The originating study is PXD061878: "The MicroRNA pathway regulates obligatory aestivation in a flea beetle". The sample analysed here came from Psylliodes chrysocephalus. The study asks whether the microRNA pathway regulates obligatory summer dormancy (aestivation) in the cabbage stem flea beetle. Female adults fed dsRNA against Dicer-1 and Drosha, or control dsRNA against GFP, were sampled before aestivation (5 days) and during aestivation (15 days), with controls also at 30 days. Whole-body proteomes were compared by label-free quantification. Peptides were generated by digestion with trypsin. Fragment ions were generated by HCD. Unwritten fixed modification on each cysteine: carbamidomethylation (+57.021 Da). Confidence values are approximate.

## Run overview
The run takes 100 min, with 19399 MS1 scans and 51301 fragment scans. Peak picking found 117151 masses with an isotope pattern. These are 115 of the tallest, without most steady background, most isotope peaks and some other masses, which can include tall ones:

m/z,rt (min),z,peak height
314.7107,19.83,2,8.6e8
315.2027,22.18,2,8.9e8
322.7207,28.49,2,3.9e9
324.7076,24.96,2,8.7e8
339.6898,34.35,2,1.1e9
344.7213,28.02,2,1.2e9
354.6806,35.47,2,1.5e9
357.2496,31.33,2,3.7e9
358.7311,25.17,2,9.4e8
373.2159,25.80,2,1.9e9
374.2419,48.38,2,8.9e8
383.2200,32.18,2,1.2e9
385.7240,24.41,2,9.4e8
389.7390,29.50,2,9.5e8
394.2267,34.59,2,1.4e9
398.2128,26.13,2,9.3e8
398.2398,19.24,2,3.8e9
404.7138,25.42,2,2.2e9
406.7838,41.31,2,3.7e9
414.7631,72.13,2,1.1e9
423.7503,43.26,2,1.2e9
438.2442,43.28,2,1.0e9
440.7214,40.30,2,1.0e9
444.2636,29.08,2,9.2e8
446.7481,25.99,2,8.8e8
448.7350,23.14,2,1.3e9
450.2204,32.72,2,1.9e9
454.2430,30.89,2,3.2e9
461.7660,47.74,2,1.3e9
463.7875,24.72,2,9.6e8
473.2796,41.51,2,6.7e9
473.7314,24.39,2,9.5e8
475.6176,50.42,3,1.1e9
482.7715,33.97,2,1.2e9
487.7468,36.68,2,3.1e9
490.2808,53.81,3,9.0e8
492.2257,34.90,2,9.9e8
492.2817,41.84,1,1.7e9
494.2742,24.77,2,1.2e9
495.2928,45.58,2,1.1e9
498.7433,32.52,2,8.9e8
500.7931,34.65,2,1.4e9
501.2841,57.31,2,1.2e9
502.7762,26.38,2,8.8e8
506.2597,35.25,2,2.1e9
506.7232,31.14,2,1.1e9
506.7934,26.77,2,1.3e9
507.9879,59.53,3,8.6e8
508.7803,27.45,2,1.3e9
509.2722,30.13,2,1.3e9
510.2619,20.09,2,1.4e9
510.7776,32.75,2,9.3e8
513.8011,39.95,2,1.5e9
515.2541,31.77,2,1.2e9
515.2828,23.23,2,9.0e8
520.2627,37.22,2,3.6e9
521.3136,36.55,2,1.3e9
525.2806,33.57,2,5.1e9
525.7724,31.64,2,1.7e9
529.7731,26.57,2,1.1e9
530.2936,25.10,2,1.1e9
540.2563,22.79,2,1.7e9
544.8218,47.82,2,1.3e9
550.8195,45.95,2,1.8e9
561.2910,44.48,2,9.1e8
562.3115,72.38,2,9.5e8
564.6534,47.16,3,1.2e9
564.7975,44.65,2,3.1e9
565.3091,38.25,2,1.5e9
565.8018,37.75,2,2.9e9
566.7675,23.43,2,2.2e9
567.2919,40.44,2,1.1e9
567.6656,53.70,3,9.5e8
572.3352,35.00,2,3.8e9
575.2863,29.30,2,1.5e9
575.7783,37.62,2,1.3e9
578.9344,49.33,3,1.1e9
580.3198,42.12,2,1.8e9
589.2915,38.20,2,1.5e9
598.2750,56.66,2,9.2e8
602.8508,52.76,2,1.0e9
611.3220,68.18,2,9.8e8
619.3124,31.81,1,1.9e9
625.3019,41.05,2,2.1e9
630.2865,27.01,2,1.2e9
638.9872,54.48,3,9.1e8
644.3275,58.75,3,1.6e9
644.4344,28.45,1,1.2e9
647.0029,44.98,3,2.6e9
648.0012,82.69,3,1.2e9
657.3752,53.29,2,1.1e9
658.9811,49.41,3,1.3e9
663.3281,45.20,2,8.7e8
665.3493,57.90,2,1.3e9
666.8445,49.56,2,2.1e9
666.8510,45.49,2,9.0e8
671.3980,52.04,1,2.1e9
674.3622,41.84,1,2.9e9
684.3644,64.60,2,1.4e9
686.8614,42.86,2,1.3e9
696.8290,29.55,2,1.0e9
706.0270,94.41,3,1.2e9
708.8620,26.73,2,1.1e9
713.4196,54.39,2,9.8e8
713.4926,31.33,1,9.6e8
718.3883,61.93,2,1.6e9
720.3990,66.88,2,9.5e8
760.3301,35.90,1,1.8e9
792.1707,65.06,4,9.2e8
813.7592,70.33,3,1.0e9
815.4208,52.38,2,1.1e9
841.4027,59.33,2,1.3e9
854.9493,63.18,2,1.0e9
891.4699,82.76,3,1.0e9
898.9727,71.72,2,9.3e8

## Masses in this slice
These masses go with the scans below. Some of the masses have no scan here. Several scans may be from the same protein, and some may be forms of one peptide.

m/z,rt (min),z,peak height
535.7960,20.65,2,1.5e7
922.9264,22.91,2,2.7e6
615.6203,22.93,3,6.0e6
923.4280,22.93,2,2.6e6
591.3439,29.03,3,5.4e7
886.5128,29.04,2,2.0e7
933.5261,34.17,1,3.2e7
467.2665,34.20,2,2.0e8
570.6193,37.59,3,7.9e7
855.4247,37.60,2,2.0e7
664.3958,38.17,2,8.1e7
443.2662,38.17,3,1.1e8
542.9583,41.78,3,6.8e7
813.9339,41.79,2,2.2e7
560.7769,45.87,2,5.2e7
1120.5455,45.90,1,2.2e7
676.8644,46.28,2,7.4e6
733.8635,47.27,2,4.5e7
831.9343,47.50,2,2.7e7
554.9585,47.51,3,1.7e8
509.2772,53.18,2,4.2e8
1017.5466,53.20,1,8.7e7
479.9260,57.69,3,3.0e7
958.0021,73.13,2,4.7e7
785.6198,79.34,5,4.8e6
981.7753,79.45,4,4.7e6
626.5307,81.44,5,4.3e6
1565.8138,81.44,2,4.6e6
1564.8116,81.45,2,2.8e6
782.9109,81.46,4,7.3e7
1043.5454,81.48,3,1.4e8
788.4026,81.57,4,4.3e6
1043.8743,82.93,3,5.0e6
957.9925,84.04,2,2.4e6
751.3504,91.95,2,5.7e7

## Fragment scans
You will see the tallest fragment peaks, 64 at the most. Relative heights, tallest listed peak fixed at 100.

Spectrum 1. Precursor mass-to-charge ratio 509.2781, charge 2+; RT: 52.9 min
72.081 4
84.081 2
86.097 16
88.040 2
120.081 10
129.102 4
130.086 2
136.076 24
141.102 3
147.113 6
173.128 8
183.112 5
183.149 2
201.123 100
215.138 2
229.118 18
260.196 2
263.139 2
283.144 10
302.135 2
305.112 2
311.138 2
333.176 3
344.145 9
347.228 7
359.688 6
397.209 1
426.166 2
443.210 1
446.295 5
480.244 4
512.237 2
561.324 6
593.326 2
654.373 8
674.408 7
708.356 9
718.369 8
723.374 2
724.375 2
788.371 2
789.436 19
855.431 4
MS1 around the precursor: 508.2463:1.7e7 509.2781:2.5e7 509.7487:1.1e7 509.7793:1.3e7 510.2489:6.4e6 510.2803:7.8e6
Shortlist:
1. DLDLDVSIK, near certain
Peak assignments: a2 = 201.123 | y7 = 789.436 | b2 = 229.118 | imm L/I = 86.097 | b3 = 344.145 | y3 = 347.228 | y6 = 674.408 | y1 = 147.113 | y5 = 561.324 | y4 = 446.295 | imm V = 72.081 | y1-H2O = 129.102 | a1 = 88.040 | y2 = 260.196 | y4-NH3 2+ = 215.138 | imm K-NH3 = 84.081 | int. DVS = 302.135 | y1-NH3 = 130.086 | int. DLDV = 443.210
Probably mixed in: YFDIFGEK (2+), giving b2 = 311.138 | y3 = 333.176 | b3 = 426.166 | y4 = 480.244 | y5 = 593.326 | y6 = 708.356

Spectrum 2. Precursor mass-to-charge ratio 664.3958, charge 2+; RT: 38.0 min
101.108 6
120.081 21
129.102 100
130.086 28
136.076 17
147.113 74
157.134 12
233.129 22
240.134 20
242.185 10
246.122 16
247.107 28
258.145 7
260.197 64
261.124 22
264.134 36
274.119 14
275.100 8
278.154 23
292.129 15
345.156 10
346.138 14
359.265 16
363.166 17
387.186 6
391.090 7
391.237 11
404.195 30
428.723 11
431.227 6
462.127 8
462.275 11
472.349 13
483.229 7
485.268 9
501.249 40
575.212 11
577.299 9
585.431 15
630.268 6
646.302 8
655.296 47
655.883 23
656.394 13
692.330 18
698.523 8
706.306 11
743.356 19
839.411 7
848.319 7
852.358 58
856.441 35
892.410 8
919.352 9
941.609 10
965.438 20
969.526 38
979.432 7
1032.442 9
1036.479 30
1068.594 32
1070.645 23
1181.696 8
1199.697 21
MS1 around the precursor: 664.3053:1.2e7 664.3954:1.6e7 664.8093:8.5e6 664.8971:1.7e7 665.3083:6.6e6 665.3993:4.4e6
Shortlist:
1. KEENEIILVLK, near certain
Peak assignments: y1-H2O = 129.102 | y1 = 147.113 | y2 = 260.197 | b8 = 969.526 | b7 = 856.441 | b9 = 1068.594 | y1-NH3 = 130.086 | y9 = 1070.645 | prec-NH3 2+ = 655.883 | y10 = 1199.697 | b2-H2O = 240.134 | b6 = 743.356 | y3 = 359.265 | y5 = 585.431 | y4 = 472.349 | b7 2+ = 428.723 | y2-H2O = 242.185 | y8 = 941.609 | b8 2+ = 485.268 | y6 = 698.523 | b2 = 258.145 | b7-NH3 = 839.411 | b3 = 387.186 | a1 = 101.108 | b5 = 630.268
Probably mixed in: QYAICDDALMK (2+), giving y2 = 278.154 | b2 = 292.129 | b3 = 363.166 | y3 = 391.237 | y4 = 462.275 | y5 = 577.299 | y6 = 692.330 | y7 = 852.358 | y8 = 965.438 | y9 = 1036.479

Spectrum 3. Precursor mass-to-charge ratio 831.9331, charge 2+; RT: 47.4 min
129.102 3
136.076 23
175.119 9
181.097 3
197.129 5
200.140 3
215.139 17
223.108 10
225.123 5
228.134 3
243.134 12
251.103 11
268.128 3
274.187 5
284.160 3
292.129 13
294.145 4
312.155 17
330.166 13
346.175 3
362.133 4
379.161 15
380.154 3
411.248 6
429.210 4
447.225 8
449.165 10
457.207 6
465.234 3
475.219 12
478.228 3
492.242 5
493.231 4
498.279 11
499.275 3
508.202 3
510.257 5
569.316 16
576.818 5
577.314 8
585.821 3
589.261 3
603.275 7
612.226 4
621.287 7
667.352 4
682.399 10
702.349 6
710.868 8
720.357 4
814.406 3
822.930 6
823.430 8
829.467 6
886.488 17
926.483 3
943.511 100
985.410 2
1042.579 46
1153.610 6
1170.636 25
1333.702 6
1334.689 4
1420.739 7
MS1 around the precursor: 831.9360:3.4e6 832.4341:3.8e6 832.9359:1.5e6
Shortlist:
1. ELSYQVGGFIASHVR, near certain
Peak assignments: y9 = 943.511 | y10 = 1042.579 | y11 = 1170.636 | imm Y = 136.076 | b3-H2O = 312.155 | a2 = 215.139 | y8 = 886.488 | y5 = 569.316 | int. SYQ = 379.161 | int. YQ = 292.129 | b3 = 330.166 | b4-H2O = 475.219 | b2 = 243.134 | y4 = 498.279 | int. SY = 251.103 | y6 = 682.399 | int. SY-CO = 223.108 | y1 = 175.119 | prec-H2O 2+ isotope = 823.430 | y11-NH3 2+ = 577.314 | y13 2+ = 710.868 | y13 = 1420.739 | b5 = 621.287 | b5-H2O = 603.275 | y7 = 829.467 | b6-H2O = 702.349 | y3 = 411.248 | y11-NH3 = 1153.610 | prec-H2O 2+ = 822.930 | y12 = 1333.702 | y2 = 274.187 | b2-H2O = 225.123 | int. LSYQ = 492.242 | y11-H2O 2+ = 576.818 | y12 2+ = 667.352 | b6 = 720.357 | b4 = 493.231 | y11 2+ = 585.821 | int. QV = 228.134 | int. QV-CO = 200.140 | a4 = 465.234 | y9-NH3 = 926.483 | int. SYQV = 478.228

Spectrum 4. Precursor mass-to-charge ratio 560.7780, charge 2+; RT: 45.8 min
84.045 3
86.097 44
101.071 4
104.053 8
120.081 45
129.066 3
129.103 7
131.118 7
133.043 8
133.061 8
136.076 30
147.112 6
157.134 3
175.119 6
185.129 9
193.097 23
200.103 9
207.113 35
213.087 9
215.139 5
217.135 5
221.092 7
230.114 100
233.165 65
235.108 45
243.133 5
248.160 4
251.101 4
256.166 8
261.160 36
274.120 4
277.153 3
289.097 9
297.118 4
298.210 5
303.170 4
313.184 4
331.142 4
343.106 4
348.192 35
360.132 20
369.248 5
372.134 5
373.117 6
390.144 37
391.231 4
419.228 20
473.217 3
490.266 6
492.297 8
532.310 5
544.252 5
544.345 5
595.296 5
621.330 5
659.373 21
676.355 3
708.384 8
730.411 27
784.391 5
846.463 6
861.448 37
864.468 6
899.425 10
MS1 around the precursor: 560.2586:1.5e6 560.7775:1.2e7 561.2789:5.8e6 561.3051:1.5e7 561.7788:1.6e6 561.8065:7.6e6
Shortlist:
1. AYLALAQCPN, near certain
Peak assignments: y2 = 230.114 | b2 = 235.108 | imm L/I = 86.097 | y3 = 390.144 | a2 = 207.113 | b3 = 348.192 | imm Y = 136.076 | b4 = 419.228 | int. AQC = 360.132 | int. LA = 185.129 | int. AQ = 200.103 | y2-NH3 = 213.087 | int. QC = 289.097 | y1 = 133.061 | int. ALA = 256.166 | imm C(cam) = 133.043 | y3-NH3 = 373.117 | y3-H2O = 372.134 | b5 = 532.310 | int. LALA = 369.248 | int. LAL = 298.210 | imm Q = 101.071 | a4 = 391.231 | int. LAQ = 313.184 | int. YL = 277.153 | int. LA-CO = 157.134 | int. LAQC = 473.217 | imm Q-NH3 = 84.045

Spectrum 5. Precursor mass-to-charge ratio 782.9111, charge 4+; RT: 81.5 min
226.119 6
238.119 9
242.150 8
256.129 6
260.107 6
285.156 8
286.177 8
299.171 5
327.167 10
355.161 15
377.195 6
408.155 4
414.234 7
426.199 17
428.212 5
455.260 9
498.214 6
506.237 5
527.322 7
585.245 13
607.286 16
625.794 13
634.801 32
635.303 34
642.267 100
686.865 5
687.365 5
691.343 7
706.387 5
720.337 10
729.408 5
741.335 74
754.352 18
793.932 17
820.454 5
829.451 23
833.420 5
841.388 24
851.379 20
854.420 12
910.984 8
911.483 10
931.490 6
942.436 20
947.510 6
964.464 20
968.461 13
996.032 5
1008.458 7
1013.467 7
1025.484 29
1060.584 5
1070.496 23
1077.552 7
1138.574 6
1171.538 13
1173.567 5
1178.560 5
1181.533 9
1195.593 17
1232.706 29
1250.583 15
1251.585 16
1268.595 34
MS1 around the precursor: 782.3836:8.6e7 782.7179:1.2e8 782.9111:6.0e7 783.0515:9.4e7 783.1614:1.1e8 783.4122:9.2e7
Shortlist:
1. TAIQLLNLHDLPQEAYLGIGNLVGSYCR, near certain
Peak assignments: y5 = 642.267 | y6 = 741.335 | y9 = 1025.484 | b11 = 1232.706 | b15 2+ = 829.451 | y11 = 1195.593 | int. PQEA = 426.199 | b14 2+ = 793.932 | int. PQE = 355.161 | y4 = 585.245 | y8 = 968.461 | y7 = 854.420 | b16 2+ isotope = 911.483 | int. IGN = 285.156 | int. IQ = 242.150 | b16 2+ = 910.984 | b3 = 286.177 | b4 = 414.234 | y9-NH3 = 1008.458 | b5 = 527.322 | int. PQ = 226.119 | y10 = 1138.574 | y3 = 498.214 | b15-H2O 2+ = 820.454 | b18 2+ = 996.032 | b13 2+ = 729.408 | y11-NH3 = 1178.560

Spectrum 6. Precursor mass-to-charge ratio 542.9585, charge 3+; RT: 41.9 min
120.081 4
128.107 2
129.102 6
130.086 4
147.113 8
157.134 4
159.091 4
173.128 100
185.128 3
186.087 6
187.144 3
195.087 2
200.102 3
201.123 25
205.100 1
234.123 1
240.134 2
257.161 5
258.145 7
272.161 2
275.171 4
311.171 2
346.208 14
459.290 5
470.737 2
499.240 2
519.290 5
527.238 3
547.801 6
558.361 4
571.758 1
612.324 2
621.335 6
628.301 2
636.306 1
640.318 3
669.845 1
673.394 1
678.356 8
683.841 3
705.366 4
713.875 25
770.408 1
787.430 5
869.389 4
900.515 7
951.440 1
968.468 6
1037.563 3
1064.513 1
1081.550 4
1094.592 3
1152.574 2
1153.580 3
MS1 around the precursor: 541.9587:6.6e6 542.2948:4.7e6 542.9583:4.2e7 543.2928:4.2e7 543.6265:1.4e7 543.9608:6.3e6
Shortlist:
1. SLANFGHLNDVIAQK, near certain
Peak assignments: a2 = 173.128 | b2 = 201.123 | y13 2+ = 713.875 | y3 = 346.208 | y1 = 147.113 | y12 2+ = 678.356 | y2-NH3 = 258.145 | y8 = 900.515 | y1-H2O = 129.102 | int. AN = 186.087 | y11 2+ = 621.335 | y10 2+ = 547.801 | y9 2+ = 519.290 | y7 = 787.430 | y2-H2O = 257.161 | y4 = 459.290 | y13-NH3 2+ = 705.366 | y5 = 558.361 | int. LA-CO = 157.134 | y2 = 275.171 | y1-NH3 = 130.086 | imm F = 120.081 | int. AQ = 200.102 | y10 = 1094.592 | y9 = 1037.563 | int. LA = 185.128 | int. GH = 195.087 | b3 = 272.161 | y11-H2O 2+ = 612.324 | y12-NH3 2+ = 669.845

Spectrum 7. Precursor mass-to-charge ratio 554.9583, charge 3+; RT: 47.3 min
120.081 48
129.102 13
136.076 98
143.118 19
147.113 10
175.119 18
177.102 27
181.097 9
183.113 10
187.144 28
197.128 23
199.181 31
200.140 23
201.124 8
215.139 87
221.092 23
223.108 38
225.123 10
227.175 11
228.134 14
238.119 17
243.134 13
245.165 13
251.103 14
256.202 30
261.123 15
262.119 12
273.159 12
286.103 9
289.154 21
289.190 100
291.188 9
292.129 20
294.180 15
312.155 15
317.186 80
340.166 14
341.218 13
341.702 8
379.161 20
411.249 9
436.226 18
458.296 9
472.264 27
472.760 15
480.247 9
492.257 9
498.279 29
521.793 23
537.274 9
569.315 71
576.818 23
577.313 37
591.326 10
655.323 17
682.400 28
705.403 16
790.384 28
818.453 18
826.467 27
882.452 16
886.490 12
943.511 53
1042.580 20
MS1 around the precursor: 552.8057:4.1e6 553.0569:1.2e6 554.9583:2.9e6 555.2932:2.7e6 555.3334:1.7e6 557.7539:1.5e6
The same neutral mass as scan 3, in a different charge state and at about the same time. The peaks in common include scan 3's y1, y3, y4, y5, y6, y8, y9 and y10.
Shortlist:
1. ELSYQVGGFIASHVR, near certain
Peak assignments: imm Y = 136.076 | a2 = 215.139 | y5 = 569.315 | y9 = 943.511 | imm F = 120.081 | int. SY-CO = 223.108 | y11-NH3 2+ = 577.313 | y4 = 498.279 | y6 = 682.400 | y9 2+ = 472.264 | y10 2+ = 521.793 | int. QV-CO = 200.140 | y11-H2O 2+ = 576.818 | y10 = 1042.580 | int. YQ = 292.129 | int. SYQ = 379.161 | y1 = 175.119 | b3-H2O = 312.155 | int. SY = 251.103 | int. QV = 228.134 | b2 = 243.134 | int. GGF = 262.119 | y8 = 886.490 | b2-H2O = 225.123 | int. LS-H2O = 183.113 | y3 = 411.249 | y6 2+ = 341.702 | int. LS = 201.124

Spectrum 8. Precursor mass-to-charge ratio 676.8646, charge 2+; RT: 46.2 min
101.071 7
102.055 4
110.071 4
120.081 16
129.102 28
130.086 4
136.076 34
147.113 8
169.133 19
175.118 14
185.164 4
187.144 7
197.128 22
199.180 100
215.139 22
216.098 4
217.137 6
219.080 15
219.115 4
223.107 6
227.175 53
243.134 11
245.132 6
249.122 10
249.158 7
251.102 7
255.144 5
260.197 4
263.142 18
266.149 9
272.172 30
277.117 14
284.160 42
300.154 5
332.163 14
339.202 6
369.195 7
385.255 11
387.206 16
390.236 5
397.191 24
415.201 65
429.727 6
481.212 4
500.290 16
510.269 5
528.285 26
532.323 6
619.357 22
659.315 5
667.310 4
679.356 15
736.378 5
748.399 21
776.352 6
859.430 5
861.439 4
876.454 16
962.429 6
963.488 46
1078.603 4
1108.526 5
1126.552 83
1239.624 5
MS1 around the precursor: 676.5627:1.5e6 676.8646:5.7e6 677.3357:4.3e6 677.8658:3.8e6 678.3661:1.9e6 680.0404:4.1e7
Shortlist:
1. IIYSQESFLPR, near certain
Peak assignments: a2 = 199.180 | y9 = 1126.552 | b2 = 227.175 | y8 = 963.488 | imm Y = 136.076 | y2 = 272.172 | y5 = 619.357 | y6 = 748.399 | imm F = 120.081 | y7 = 876.454 | y1 = 175.118 | y3 = 385.255 | int. YS = 251.102 | imm Q = 101.071 | y4 = 532.323 | y7-H2O 2+ = 429.727 | int. YS-CO = 223.107 | y7-NH3 = 859.430 | b3 = 390.236 | y2-NH3 = 255.144 | imm E = 102.055 | int. SQ = 216.098

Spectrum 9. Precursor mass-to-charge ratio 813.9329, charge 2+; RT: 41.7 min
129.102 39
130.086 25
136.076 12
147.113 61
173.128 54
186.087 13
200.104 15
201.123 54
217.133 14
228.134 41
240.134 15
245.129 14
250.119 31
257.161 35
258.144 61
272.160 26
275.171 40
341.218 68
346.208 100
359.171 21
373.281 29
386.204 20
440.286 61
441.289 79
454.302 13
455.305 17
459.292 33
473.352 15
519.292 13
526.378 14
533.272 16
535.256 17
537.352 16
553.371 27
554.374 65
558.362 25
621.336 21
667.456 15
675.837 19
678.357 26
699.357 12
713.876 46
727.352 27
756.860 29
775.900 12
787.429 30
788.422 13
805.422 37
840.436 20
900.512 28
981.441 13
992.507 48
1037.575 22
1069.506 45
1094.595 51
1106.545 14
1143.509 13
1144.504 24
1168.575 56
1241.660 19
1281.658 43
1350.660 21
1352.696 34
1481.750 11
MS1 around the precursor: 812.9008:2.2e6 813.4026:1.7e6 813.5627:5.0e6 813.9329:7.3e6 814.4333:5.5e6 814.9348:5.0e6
Same neutral mass as scan 6, in a different charge state and at about the same time. Recurring here: that scan's y7, y8, y9, y9 2+, y10, y11 2+, y12 2+ and y13 2+.
Shortlist:
1. SLANFGHLNDVIAQK, near certain
Peak assignments: y3 = 346.208 | y1 = 147.113 | y2-NH3 = 258.144 | b11 = 1168.575 | a2 = 173.128 | b2 = 201.123 | y10 = 1094.595 | y13 2+ = 713.876 | b10 = 1069.506 | b12 = 1281.658 | int. LN = 228.134 | y2 = 275.171 | y1-H2O = 129.102 | prec-NH3 2+ = 805.422 | y2-H2O = 257.161 | b13 = 1352.696 | y4 = 459.292 | y7 = 787.429 | y8 = 900.512 | b7 = 727.352 | b3 = 272.160 | y12 2+ = 678.357 | y5 = 558.362 | y1-NH3 = 130.086 | y9 = 1037.575 | y11 2+ = 621.336 | b4 = 386.204 | b8 = 840.436 | y11 = 1241.660 | b10 2+ = 535.256 | b5 = 533.272 | int. AQ = 200.104 | int. AN = 186.087 | y9 2+ = 519.292 | a7 = 699.357

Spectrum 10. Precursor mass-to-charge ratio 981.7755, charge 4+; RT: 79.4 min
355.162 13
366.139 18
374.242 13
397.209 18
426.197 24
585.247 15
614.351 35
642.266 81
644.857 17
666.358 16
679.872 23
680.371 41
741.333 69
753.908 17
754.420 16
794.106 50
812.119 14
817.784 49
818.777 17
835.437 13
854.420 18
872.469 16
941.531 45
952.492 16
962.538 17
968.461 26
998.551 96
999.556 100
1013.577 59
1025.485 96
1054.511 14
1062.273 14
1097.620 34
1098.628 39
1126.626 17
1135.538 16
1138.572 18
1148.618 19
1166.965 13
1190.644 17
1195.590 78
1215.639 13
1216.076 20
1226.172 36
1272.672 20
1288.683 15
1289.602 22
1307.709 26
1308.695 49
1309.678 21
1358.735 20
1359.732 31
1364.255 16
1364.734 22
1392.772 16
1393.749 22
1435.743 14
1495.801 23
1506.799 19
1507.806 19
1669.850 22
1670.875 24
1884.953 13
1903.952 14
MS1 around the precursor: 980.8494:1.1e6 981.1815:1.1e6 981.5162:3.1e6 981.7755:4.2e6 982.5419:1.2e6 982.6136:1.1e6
Shortlist:
1. HSTVGAIKTAIQLLNLHDLPQEAYLGIGNLVGSYCR at M+2, very likely
Peak assignments: y9 = 1025.485 | y5 = 642.266 | y11 = 1195.590 | y6 = 741.333 | b19 2+ = 1013.577 | b22 3+ = 794.106 | b23 3+ = 817.784 | b23 2+ = 1226.172 | b24 2+ = 1307.709 | y8 = 968.461 | int. PQEA = 426.197 | y7 = 854.420 | y10 = 1138.572 | b22 2+ = 1190.644 | b7 = 666.358 | b26 2+ = 1392.772 | b25 2+ = 1364.255 | y4 = 585.247 | y19-NH3 2+ = 1054.511 | int. PQE = 355.162

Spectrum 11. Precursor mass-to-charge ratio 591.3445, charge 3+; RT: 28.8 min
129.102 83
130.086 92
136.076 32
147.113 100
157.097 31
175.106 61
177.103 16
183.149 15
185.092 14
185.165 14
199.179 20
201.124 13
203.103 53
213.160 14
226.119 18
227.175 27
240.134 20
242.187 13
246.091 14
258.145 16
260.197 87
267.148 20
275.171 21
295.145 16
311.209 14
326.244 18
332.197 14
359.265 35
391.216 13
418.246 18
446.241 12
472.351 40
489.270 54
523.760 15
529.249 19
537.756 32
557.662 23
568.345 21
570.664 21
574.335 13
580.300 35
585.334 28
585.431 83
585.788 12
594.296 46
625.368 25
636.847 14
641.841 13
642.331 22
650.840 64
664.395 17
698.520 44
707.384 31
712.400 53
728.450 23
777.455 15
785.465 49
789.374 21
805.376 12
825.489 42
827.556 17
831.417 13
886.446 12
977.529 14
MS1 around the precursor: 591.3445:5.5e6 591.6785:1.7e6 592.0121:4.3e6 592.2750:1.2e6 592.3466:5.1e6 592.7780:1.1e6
Compared with scan 2, the neutral mass is about 444.23 Da heavier. The peaks in common include scan 2's y1, y2, y3, y4, y5 and y6. Moved by the same mass, divided by the ion's charge: scan 2's b3 to 831.417 (b7 here), b7 2+ to 650.840 (b11 2+ here), b8 2+ to 707.384 (b12 2+ here).
Shortlist:
1. TTNKKEENEIILVLK, near certain
Peak assignments: y1 = 147.113 | y1-NH3 = 130.086 | y2 = 260.197 | y5 = 585.431 | y1-H2O = 129.102 | b11 2+ = 650.840 | a2 = 175.106 | b2 = 203.103 | y13 2+ = 785.465 | b10 2+ = 594.296 | y6 = 698.520 | y4 = 472.351 | y3 = 359.265 | b9 2+ = 537.756 | b12 2+ = 707.384 | prec-H2O 3+ = 585.334 | int. II = 227.175 | y12 2+ = 728.450 | y14 3+ = 557.662 | b11-NH3 2+ = 642.331 | int. II-CO = 199.179 | int. KE-H2O = 240.134 | b9-NH3 2+ = 529.249 | int. ILV = 326.244 | y7 = 827.556 | y11 2+ = 664.395 | int. KE = 258.145 | int. LV = 213.160 | int. LV-CO = 185.165 | b2-H2O = 185.092 | b11-H2O 2+ = 641.841 | b7 = 831.417 | y2-H2O = 242.187 | b10-NH3 2+ = 585.788

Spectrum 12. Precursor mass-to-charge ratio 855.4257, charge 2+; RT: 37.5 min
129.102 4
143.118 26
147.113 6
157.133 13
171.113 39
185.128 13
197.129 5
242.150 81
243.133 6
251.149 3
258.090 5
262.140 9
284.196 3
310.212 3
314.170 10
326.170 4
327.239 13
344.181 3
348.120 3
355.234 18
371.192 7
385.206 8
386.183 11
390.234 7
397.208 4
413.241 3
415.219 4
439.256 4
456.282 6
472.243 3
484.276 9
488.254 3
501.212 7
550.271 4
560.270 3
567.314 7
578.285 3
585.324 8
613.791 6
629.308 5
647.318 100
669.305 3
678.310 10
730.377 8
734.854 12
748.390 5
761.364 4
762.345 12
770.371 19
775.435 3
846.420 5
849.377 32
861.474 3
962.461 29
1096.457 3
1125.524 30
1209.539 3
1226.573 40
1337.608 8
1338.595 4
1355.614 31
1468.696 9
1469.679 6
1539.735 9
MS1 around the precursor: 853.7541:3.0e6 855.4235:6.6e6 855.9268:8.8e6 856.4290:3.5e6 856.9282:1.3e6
Shortlist:
1. AVALETYLSDPCKDK, near certain
Peak assignments: y5 = 647.318 | b3 = 242.150 | y10 = 1226.573 | b2 = 171.113 | y7 = 849.377 | y11 = 1355.614 | y9 = 1125.524 | y8 = 962.461 | a2 = 143.118 | y13 2+ = 770.371 | b4 = 355.234 | a4 = 327.239 | int. AL = 185.128 | int. AL-CO = 157.133 | y6 = 762.345 | y12 2+ = 734.854 | int. PCK = 386.183 | y11 2+ = 678.310 | int. ALE = 314.170 | y13 = 1539.735 | y12 = 1468.696 | b5 = 484.276 | y2 = 262.140 | b7-H2O = 730.377 | b6 = 585.324 | y11-H2O = 1337.608 | y3 = 390.234 | int. DPCK = 501.212 | b6-H2O = 567.314 | y10 2+ = 613.791 | int. LE = 243.133 | a5 = 456.282 | y1 = 147.113 | int. PC = 258.090 | b7 = 748.390 | prec-H2O 2+ = 846.420 | y5-H2O = 629.308 | int. LET-H2O = 326.170 | y4 = 550.271 | int. ALET = 415.219 | y13-H2O 2+ = 761.364 | y1-H2O = 129.102 | y11-NH3 = 1338.595 | int. LET = 344.181 | int. VALE = 413.241 | y11-H2O 2+ = 669.305 | b8 = 861.474 | y10-NH3 = 1209.539 | int. VAL = 284.196

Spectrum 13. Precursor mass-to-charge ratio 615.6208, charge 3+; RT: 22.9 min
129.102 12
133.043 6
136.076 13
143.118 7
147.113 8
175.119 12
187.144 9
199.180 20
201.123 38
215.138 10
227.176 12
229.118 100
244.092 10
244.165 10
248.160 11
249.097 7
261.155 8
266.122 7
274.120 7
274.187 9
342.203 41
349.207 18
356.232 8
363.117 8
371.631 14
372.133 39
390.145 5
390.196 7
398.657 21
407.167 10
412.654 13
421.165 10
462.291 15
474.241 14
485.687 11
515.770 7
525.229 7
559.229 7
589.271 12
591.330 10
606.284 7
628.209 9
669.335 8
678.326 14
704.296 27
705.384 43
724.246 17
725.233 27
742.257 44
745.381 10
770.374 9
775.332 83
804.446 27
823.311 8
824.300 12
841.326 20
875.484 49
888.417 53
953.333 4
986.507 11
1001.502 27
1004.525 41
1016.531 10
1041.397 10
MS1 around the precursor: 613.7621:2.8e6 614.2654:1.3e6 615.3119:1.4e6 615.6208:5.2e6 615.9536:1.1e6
Shortlist:
1. QHSCDNVEAVNEITTK, near certain
Peak assignments: y8 = 875.484 | b6 = 742.257 | y6 = 705.384 | y9 = 1004.525 | b6-NH3 = 725.233 | y7 = 804.446 | b7 = 841.326 | y3 = 349.207 | b6-H2O = 724.246 | y4 = 462.291 | b6 2+ = 371.631 | b7-NH3 2+ = 412.654 | y1-H2O = 129.102 | b7-NH3 = 824.300 | b8 2+ = 485.687 | y2 = 248.160 | y9-H2O = 986.507 | y5 = 591.330 | b7 2+ = 421.165 | b9 = 1041.397 | b5 = 628.209 | b7-H2O = 823.311 | b6-NH3 2+ = 363.117 | y1 = 147.113 | b2-NH3 = 249.097 | b2 = 266.122 | imm C(cam) = 133.043 | b8-NH3 = 953.333

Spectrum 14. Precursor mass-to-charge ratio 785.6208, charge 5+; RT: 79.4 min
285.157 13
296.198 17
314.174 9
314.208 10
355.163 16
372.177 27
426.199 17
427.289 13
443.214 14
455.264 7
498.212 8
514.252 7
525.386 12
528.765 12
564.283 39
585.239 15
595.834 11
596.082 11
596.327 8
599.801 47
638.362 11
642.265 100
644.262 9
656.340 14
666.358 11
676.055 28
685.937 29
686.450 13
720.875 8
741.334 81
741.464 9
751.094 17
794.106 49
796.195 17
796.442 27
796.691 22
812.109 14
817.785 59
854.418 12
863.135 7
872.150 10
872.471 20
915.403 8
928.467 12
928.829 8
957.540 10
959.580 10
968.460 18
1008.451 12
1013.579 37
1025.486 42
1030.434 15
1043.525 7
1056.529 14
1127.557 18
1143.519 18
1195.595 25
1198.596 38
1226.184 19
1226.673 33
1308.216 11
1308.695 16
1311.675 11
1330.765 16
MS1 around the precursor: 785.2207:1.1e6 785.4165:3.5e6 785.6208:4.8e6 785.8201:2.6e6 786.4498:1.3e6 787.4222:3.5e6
Shortlist:
1. HSTVGAIKTAIQLLNLHDLPQEAYLGIGNLVGSYCR at M+2, very likely
Peak assignments: y5 = 642.265 | y6 = 741.334 | b23 3+ = 817.785 | b22 3+ = 794.106 | y9 = 1025.486 | b19 2+ = 1013.579 | b19 3+ = 676.055 | y11 = 1195.595 | b23 2+ = 1226.184 | y8 = 968.460 | int. PQEA = 426.199 | b21 3+ = 751.094 | y12 = 1308.695 | int. PQE = 355.163 | y4 = 585.239 | int. IGN = 285.157 | y7 = 854.418 | y9-NH3 = 1008.451 | b18 3+ = 638.362 | b7 = 666.358 | b12-NH3 2+ = 595.834 | b24 3+ = 872.150 | y3 = 498.212 | b26 3+ = 928.829 | y28 3+ = 1043.525

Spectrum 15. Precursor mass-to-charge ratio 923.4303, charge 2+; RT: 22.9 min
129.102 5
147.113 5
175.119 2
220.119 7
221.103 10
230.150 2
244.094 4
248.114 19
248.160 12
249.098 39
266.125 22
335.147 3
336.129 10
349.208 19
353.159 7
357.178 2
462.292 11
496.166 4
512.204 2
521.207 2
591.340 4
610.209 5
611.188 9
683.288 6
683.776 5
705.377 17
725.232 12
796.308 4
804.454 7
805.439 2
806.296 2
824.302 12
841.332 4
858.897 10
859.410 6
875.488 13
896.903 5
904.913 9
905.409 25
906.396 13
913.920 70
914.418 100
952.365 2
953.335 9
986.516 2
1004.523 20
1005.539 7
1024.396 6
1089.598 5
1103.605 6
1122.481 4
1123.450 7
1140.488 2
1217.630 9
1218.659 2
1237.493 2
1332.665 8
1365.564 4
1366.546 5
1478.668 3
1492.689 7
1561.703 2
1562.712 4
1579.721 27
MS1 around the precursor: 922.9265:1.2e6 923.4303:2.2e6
Shortlist:
1. QHSCDNVEAVNEITTK at M+1, near certain
Peak assignments: prec-NH3 2+ = 914.418 | prec-H2O 2+ = 913.920 | b2-NH3 = 249.098 | y14 = 1579.721 | b2 = 266.125 | y9 = 1004.523 | b2-H2O = 248.114 | y3 = 349.208 | y6 = 705.377 | y8 = 875.488 | y2 = 248.160 | b6-NH3 = 725.232 | b7-NH3 = 824.302 | y4 = 462.292 | b3-NH3 = 336.129 | y15 2+ = 858.897 | b5-NH3 = 611.188 | y11 = 1217.630 | b8-NH3 = 953.335 | y12 = 1332.665 | b10-NH3 = 1123.450 | y13 = 1492.689 | y7 = 804.454 | b3 = 353.159 | b9-NH3 = 1024.396 | b12-H2O 2+ = 683.288 | y10 = 1103.605 | y1-H2O = 129.102 | b12-NH3 = 1366.546 | b5-H2O = 610.209 | y1 = 147.113 | b12-NH3 2+ = 683.776 | y5 = 591.340 | int. NE = 244.094 | b10-H2O = 1122.481 | y14-NH3 = 1562.712 | b7 = 841.332 | b12-H2O = 1365.564 | b4-NH3 = 496.166 | b3-H2O = 335.147 | b10 = 1140.488 | b9-H2O 2+ = 512.204 | y2-H2O = 230.150 | b8-H2O = 952.365 | b11-NH3 = 1237.493 | y9-H2O = 986.516 | b9 2+ = 521.207 | int. NEI = 357.178 | y14-H2O = 1561.703

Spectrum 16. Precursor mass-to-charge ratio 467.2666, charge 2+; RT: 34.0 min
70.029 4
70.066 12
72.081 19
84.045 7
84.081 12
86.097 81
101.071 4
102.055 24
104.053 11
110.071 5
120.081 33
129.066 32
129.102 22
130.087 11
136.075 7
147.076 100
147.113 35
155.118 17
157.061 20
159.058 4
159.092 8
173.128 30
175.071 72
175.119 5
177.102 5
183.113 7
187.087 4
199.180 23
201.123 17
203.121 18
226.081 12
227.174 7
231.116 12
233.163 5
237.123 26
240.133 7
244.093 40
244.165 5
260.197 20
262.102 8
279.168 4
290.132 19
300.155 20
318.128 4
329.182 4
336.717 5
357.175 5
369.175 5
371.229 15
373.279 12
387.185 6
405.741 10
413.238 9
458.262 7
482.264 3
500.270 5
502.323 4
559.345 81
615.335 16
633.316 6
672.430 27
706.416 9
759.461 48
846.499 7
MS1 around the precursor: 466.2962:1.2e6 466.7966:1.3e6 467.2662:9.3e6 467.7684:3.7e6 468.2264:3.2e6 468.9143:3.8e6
Shortlist:
1. SSSLGELLK, near certain
Peak assignments: a2 = 147.076 | y5 = 559.345 | imm L/I = 86.097 | b2 = 175.071 | y7 = 759.461 | b3-H2O = 244.093 | y1 = 147.113 | int. SL-CO = 173.128 | y6 = 672.430 | imm E = 102.055 | int. LL-CO = 199.180 | y1-H2O = 129.102 | int. LGE = 300.155 | y2 = 260.197 | b2-H2O = 157.061 | int. SL = 201.123 | y7-H2O 2+ = 371.229 | imm K-NH3 = 84.081 | y3 = 373.279 | y1-NH3 = 130.087 | int. LGEL = 413.238 | b3 = 262.102 | int. SL-H2O = 183.113 | prec-H2O 2+ = 458.262 | imm E-H2O = 84.045 | y8 = 846.499 | int. LL = 227.174 | int. SLGE = 387.185 | b4-H2O = 357.175 | y6 2+ = 336.717 | y4 = 502.323

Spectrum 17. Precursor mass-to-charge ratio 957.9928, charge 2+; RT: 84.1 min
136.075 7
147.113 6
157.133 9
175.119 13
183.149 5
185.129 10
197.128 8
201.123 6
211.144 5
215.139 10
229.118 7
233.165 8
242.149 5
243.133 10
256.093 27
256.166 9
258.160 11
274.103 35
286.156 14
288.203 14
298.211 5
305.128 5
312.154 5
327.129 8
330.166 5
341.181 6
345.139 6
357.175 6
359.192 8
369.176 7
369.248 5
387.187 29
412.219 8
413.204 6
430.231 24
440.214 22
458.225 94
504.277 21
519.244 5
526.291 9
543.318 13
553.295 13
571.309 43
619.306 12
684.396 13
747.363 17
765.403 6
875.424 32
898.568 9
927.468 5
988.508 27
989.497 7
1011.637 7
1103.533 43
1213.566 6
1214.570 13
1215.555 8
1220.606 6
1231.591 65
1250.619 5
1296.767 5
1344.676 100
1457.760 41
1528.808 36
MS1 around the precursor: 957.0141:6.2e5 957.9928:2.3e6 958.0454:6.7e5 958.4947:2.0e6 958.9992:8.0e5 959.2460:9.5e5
Shortlist:
1. N(deam)SALAILQDIQQDSEIR, near certain
Peak assignments: y11 = 1344.676 | b5 = 458.225 | y10 = 1231.591 | y9 = 1103.533 | b6 = 571.309 | y12 = 1457.760 | y13 = 1528.808 | b3 = 274.103 | y7 = 875.424 | b4 = 387.187 | y8 = 988.508 | b3-H2O = 256.093 | a5 = 430.231 | b5-H2O = 440.214 | y4 = 504.277 | y6 = 747.363 | y2 = 288.203 | y1 = 175.119 | b7 = 684.396 | b6-H2O = 553.295 | y10-NH3 = 1214.570 | y5 = 619.306 | int. EI-CO = 215.139 | int. AL = 185.129 | int. EI = 243.133 | int. ALA = 256.166 | int. AL-CO = 157.133 | a4 = 359.192 | b4-H2O = 369.176 | int. DI = 229.118 | int. LQD = 357.175 | int. DI-CO = 201.123 | int. LAI = 298.211 | int. SEI-H2O = 312.154 | int. LQ = 242.149 | int. SEI = 330.166 | int. ALAI = 369.248

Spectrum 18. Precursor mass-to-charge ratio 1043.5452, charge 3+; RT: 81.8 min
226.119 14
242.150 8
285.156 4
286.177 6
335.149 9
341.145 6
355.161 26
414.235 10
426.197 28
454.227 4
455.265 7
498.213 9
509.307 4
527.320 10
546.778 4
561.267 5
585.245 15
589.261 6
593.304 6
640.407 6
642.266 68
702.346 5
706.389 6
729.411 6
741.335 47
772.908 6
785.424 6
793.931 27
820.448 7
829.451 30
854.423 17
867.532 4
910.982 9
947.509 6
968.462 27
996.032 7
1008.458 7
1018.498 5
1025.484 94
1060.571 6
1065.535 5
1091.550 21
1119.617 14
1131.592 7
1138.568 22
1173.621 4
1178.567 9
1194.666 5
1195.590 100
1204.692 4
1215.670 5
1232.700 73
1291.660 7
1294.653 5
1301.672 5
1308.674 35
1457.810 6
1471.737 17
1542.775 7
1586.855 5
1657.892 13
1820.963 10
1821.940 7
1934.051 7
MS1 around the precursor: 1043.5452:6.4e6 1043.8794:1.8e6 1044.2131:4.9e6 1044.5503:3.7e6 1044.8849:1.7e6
The same neutral mass as scan 5, at another charge and at about the same time. Shared peaks include that scan's y4, y5, y6, y7, y8, y9, y10 and y11.
Shortlist:
1. TAIQLLNLHDLPQEAYLGIGNLVGSYCR, near certain
Peak assignments: y11 = 1195.590 | y9 = 1025.484 | b11 = 1232.700 | y5 = 642.266 | y6 = 741.335 | y12 = 1308.674 | b15 2+ = 829.451 | int. PQEA = 426.197 | b14 2+ = 793.931 | y8 = 968.462 | int. PQE = 355.161 | y10 = 1138.568 | y7 = 854.423 | y13 = 1471.737 | y4 = 585.245 | int. PQ = 226.119 | b10 = 1119.617 | b15 = 1657.892 | b5 = 527.320 | b4 = 414.235 | b16 = 1820.963 | b16 2+ = 910.982 | y11-NH3 = 1178.567 | y3 = 498.213 | y2 = 335.149 | int. IQ = 242.150 | b18 2+ = 996.032 | y9-NH3 = 1008.458 | b15-H2O 2+ = 820.448 | y14 = 1542.775 | b17 = 1934.051 | int. PQEAY = 589.261 | b3 = 286.177 | b13 2+ = 729.411 | b14-NH3 2+ = 785.424 | b13 = 1457.810 | b6 = 640.407 | b11-NH3 = 1215.670 | b14 = 1586.855 | int. PQEAYL = 702.346 | int. IGN = 285.156 | b8 = 867.532 | b5-H2O = 509.307 | int. DLPQ = 454.227

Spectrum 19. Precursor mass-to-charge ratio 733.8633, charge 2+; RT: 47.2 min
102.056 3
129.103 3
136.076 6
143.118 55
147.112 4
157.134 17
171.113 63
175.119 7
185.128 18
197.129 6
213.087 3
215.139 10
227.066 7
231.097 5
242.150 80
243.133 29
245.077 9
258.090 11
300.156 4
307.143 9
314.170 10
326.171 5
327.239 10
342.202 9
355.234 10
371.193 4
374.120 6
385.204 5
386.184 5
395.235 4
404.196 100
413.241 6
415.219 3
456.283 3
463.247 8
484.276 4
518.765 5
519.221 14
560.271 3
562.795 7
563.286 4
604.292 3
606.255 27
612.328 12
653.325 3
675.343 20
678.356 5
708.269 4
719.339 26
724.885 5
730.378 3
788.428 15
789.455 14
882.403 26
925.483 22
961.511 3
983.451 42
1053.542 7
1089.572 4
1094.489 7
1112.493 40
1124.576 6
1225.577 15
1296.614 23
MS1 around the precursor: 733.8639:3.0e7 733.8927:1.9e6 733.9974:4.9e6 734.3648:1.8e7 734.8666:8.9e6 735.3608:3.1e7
Against scan 12, the neutral mass is about 243.12 Da lighter. Shared peaks include scan 12's b2, b3, b4, b5 and y1. Moved by the same mass: that scan's y4 to 307.143 (y2 here), y5 to 404.196 (y3 here), y6 to 519.221 (y4 here), y7 to 606.255 (y5 here), y8 to 719.339 (y6 here).
Shortlist:
1. AVALETYLSDPCK, near certain
Peak assignments: y3 = 404.196 | b3 = 242.150 | b2 = 171.113 | a2 = 143.118 | y8 = 983.451 | y9 = 1112.493 | int. LE = 243.133 | y5 = 606.255 | y7 = 882.403 | y6 = 719.339 | y11 = 1296.614 | int. AL = 185.128 | int. AL-CO = 157.134 | y10 = 1225.577 | y4 = 519.221 | int. PC = 258.090 | b4 = 355.234 | int. LE-CO = 215.139 | int. ALE = 314.170 | a4 = 327.239 | y2 = 307.143 | y9-H2O = 1094.489 | imm Y = 136.076 | int. VALE = 413.241 | y3-H2O = 386.184 | int. ET = 231.097 | y1 = 147.112 | b5 = 484.276 | int. ALET = 415.219 | a5 = 456.283 | y1-H2O = 129.103 | imm E = 102.056 | y10-H2O 2+ = 604.292 | b7-H2O = 730.378 | int. DP = 213.087

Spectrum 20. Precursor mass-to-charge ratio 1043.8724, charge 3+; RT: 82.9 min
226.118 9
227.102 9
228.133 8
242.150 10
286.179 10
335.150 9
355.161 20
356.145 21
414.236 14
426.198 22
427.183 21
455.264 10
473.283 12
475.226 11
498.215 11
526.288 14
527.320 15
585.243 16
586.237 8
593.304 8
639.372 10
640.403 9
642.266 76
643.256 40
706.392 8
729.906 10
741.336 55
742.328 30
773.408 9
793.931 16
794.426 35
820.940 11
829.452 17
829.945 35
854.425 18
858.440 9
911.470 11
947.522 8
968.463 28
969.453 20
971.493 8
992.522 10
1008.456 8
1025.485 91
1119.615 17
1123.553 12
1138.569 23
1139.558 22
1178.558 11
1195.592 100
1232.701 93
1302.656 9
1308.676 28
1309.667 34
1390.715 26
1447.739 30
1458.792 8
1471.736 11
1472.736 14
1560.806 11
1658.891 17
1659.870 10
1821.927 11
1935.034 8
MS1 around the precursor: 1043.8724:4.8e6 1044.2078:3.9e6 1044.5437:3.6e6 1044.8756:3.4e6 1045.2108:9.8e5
Against scan 5, this peptide measures about 0.98 Da heavier. Recurring here: scan 5's y4, y5, y6, y7, y8, y9, y10 and y11. Shifted by that mass, divided by the ion's charge: that scan's b13 2+ to 729.906, b14 2+ to 794.426, b15 2+ to 829.945, b16 2+ to 911.470.
Shortlist:
1. TAIQLLNLHDLPQ(deam)EAYLGIGNLVGSYCR, very likely
Peak assignments: y11 = 1195.592 | b11 = 1232.701 | y9 = 1025.485 | y5 = 642.266 | y6 = 741.336 | b14 2+ = 794.426 | b15 2+ = 829.945 | y8 = 968.463 | y12 = 1308.676 | y10 = 1138.569 | int. PQ(deam)EA = 427.183 | int. PQ(deam)E = 356.145 | y7 = 854.425 | b15 = 1658.891 | b10 = 1119.615 | y4 = 585.243 | b5 = 527.320 | y13 isotope = 1472.736 | b4 = 414.236 | b16 = 1821.927 | y13 = 1471.736 | y11-NH3 = 1178.558 | b16 2+ = 911.470 | y3 = 498.215 | b15-H2O 2+ = 820.940 | int. IQ = 242.150 | b3 = 286.179 | b13 2+ = 729.906 | y2 = 335.150 | b6 = 640.403 | int. PQ(deam) = 227.102 | y9-NH3 = 1008.456 | int. LN = 228.133 | b13 = 1458.792 | b17 = 1935.034

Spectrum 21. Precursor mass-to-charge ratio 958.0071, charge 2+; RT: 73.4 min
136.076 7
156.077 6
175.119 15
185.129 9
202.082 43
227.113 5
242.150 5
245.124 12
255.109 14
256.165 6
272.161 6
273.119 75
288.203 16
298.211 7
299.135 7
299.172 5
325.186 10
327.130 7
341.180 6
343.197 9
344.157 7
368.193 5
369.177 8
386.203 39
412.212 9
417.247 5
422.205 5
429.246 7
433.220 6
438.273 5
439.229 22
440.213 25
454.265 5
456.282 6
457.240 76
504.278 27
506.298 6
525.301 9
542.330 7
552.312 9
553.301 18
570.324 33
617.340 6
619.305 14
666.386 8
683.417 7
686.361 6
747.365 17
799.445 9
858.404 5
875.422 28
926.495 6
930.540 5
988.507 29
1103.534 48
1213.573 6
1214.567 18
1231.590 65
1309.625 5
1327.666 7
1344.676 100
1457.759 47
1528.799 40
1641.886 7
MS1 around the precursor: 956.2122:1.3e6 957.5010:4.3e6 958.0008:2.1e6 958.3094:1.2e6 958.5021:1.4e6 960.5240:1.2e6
Shortlist:
1. NSALAILQDIQQDSEIR at M+1, near certain
Peak assignments: y11 = 1344.676 | b5 = 457.240 | b3 = 273.119 | y10 = 1231.590 | y9 = 1103.534 | y12 = 1457.759 | b2 = 202.082 | y13 = 1528.799 | b4 = 386.203 | b6 = 570.324 | y8 = 988.507 | y7 = 875.422 | y4 = 504.278 | b5-NH3 = 440.213 | b5-H2O = 439.229 | y10-NH3 = 1214.567 | b6-NH3 = 553.301 | y6 = 747.365 | y2 = 288.203 | y1 = 175.119 | y5 = 619.305 | b3-H2O = 255.109 | a3 = 245.124 | int. SALA = 343.197 | b6-H2O = 552.312 | int. AL = 185.129 | b4-NH3 = 369.177 | b7-NH3 = 666.386 | y14 = 1641.886 | a5 = 429.246 | int. LAI = 298.211 | a6 = 542.330 | int. SAL = 272.161 | b9 = 926.495 | int. ALA = 256.165 | y10-H2O = 1213.573 | int. LQ = 242.150 | b4-H2O = 368.193 | y3 = 417.247

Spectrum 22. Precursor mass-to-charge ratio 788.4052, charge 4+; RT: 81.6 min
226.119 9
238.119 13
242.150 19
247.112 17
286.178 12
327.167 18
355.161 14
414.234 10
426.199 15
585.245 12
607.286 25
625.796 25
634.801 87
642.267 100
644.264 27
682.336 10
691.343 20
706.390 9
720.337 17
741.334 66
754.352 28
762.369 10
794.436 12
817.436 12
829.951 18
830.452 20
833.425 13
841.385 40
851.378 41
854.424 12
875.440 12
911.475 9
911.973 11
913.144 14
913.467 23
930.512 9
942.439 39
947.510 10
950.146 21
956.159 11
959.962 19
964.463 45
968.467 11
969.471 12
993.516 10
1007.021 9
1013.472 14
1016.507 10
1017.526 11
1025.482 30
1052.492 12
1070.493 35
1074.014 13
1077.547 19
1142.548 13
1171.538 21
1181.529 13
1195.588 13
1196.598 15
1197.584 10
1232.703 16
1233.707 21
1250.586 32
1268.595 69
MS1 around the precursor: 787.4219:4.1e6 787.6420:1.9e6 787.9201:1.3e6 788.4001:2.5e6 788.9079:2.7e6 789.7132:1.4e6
Relative to scan 5, this peptide measures about 21.98 Da heavier. Shared peaks include that scan's b11, y4, y5, y6, y7, y8, y9 and y11. Shifted by that mass, divided by the ion's charge: scan 5's b18 2+ to 1007.021.
Shortlist:
1. TAIQLLNLHDLPQEAYLGIGNLVGSYCR with a sodium ion in place of a proton (+21.982 Da) (unlocalised), very likely
Peak assignments: y5 = 642.267 | y6 = 741.334 | y9 = 1025.482 | b16-NH3 2+ = 913.467 | b11 isotope = 1233.707 | y17 2+ = 959.962 | b11 = 1232.703 | y11 isotope = 1196.598 | y24 3+ = 913.144 | y20 2+ = 1142.548 | y11 = 1195.588 | y19 2+ = 1074.014 | y7 = 854.424 | b3 = 286.178 | y8 isotope = 969.471 | y4 = 585.245 | y23 3+ = 875.440 | y8 = 968.467 | b4 = 414.234 | y18 2+ = 1016.507 | y26 3+ = 993.516 | b18 2+ = 1007.021

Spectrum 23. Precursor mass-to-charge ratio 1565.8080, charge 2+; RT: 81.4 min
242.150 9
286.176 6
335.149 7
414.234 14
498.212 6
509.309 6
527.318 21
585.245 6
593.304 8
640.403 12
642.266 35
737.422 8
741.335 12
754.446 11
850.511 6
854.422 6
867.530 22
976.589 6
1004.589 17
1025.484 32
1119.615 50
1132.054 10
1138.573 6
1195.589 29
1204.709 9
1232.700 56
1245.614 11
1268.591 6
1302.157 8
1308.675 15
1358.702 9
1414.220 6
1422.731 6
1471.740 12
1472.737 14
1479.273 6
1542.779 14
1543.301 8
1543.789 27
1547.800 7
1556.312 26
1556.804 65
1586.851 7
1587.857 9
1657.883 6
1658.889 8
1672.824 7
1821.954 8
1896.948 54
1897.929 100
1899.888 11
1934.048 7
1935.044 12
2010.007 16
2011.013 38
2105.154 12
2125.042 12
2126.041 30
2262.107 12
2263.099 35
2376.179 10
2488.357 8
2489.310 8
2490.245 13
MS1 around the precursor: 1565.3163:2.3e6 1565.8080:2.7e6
Shortlist:
1. TAIQLLNLHDLPQ(deam)EAYLGIGNLVGSYCR at M+1, very likely
Peak assignments: y17 = 1897.929 | prec-NH3 2+ = 1556.804 | b11 = 1232.700 | b10 = 1119.615 | y18 = 2011.013 | y20 = 2263.099 | y5 = 642.266 | y9 = 1025.484 | y19 = 2126.041 | y11 = 1195.589 | y14 isotope = 1543.789 | prec-H2O 2+ = 1556.312 | b8 = 867.530 | b5 = 527.318 | b9 = 1004.589 | y12 = 1308.675 | b4 = 414.234 | y14 = 1542.779 | y13 isotope = 1472.737 | y22 = 2490.245 | y13 = 1471.740 | b17 = 1935.044 | b6 = 640.403 | y6 = 741.335 | b19 = 2105.154 | b7 = 754.446 | y22 2+ = 1245.614 | y20 2+ = 1132.054 | y21 = 2376.179 | y24 2+ = 1358.702 | a11 = 1204.709 | int. IQ = 242.150 | b14 = 1587.857 | y23 2+ = 1302.157 | b23 = 2488.357 | b16 = 1821.954 | b15 = 1658.889 | b7-NH3 = 737.422 | y2 = 335.149 | b8-NH3 = 850.511 | b3 = 286.176 | y26 2+ = 1479.273 | y4 = 585.245 | y25-NH3 2+ = 1414.220 | y7 = 854.422 | y10 = 1138.573 | y3 = 498.212 | b5-H2O = 509.309 | y25 2+ = 1422.731

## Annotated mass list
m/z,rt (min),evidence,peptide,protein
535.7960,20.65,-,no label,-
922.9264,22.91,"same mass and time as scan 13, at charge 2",QHSCDNVEAVNEITTK,Apolipophorin (A0A9P0CET2)
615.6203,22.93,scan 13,QHSCDNVEAVNEITTK,Apolipophorin (A0A9P0CET2)
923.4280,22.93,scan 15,QHSCDNVEAVNEITTK at M+1,Apolipophorin (A0A9P0CET2)
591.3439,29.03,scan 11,TTNKKEENEIILVLK,Apolipophorin (A0A9P0CET2)
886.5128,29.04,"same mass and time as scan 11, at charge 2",TTNKKEENEIILVLK,Apolipophorin (A0A9P0CET2)
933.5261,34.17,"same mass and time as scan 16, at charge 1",SSSLGELLK,Apolipophorin (A0A9P0CET2)
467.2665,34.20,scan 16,SSSLGELLK,Apolipophorin (A0A9P0CET2)
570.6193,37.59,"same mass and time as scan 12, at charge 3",AVALETYLSDPCKDK,Apolipophorin (A0A9P0CET2)
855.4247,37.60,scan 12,AVALETYLSDPCKDK,Apolipophorin (A0A9P0CET2)
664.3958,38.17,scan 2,KEENEIILVLK,Apolipophorin (A0A9P0CET2)
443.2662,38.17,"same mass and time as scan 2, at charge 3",KEENEIILVLK,Apolipophorin (A0A9P0CET2)
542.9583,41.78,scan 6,SLANFGHLNDVIAQK,Apolipophorin (A0A9P0CET2)
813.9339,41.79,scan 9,SLANFGHLNDVIAQK,Apolipophorin (A0A9P0CET2)
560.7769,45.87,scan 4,AYLALAQCPN,Apolipophorin (A0A9P0CET2)
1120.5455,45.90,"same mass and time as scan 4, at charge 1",AYLALAQCPN,Apolipophorin (A0A9P0CET2)
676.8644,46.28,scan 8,IIYSQESFLPR,Apolipophorin (A0A9P0CET2)
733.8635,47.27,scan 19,AVALETYLSDPCK,Apolipophorin (A0A9P0CET2)
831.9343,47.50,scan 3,ELSYQVGGFIASHVR,Apolipophorin (A0A9P0CET2)
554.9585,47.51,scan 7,ELSYQVGGFIASHVR,Apolipophorin (A0A9P0CET2)
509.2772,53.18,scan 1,DLDLDVSIK,Apolipophorin (A0A9P0CET2)
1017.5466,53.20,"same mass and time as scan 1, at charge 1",DLDLDVSIK,Apolipophorin (A0A9P0CET2)
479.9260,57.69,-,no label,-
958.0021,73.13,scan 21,NSALAILQDIQQDSEIR at M+1,Apolipophorin (A0A9P0CET2)
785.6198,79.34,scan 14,HSTVGAIKTAIQLLNLHDLPQEAYLGIGNLVGSYCR at M+2,Apolipophorin (A0A9P0CET2)
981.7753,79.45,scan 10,HSTVGAIKTAIQLLNLHDLPQEAYLGIGNLVGSYCR at M+2,Apolipophorin (A0A9P0CET2)
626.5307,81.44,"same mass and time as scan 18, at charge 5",TAIQLLNLHDLPQEAYLGIGNLVGSYCR,Apolipophorin (A0A9P0CET2)
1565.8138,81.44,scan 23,TAIQLLNLHDLPQ(deam)EAYLGIGNLVGSYCR at M+1,Apolipophorin (A0A9P0CET2)
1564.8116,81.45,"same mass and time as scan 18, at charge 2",TAIQLLNLHDLPQEAYLGIGNLVGSYCR,Apolipophorin (A0A9P0CET2)
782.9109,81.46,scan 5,TAIQLLNLHDLPQEAYLGIGNLVGSYCR,Apolipophorin (A0A9P0CET2)
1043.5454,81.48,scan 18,TAIQLLNLHDLPQEAYLGIGNLVGSYCR,Apolipophorin (A0A9P0CET2)
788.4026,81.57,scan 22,TAIQLLNLHDLPQEAYLGIGNLVGSYCR with a sodium ion in place of a proton (+21.982 Da) (unlocalised),Apolipophorin (A0A9P0CET2)
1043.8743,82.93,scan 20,TAIQLLNLHDLPQ(deam)EAYLGIGNLVGSYCR,Apolipophorin (A0A9P0CET2)
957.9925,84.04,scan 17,N(deam)SALAILQDIQQDSEIR,Apolipophorin (A0A9P0CET2)
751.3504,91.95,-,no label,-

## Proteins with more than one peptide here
- Scans 1, 2, 3, 4, 5, 6, 7, 8, 9, 10, 11, 12, 13, 14, 15, 16, 17, 18, 19, 20, 21, 22 and 23: 14 peptides of Apolipophorin (PSYICH_LOCUS3168, A0A9P0CET2). These scans cover residues 398-449, 459-488, 504-518, 521-537, 540-549, 563-577, 632-642, 685-693 and 742-750 of its 3356 residues.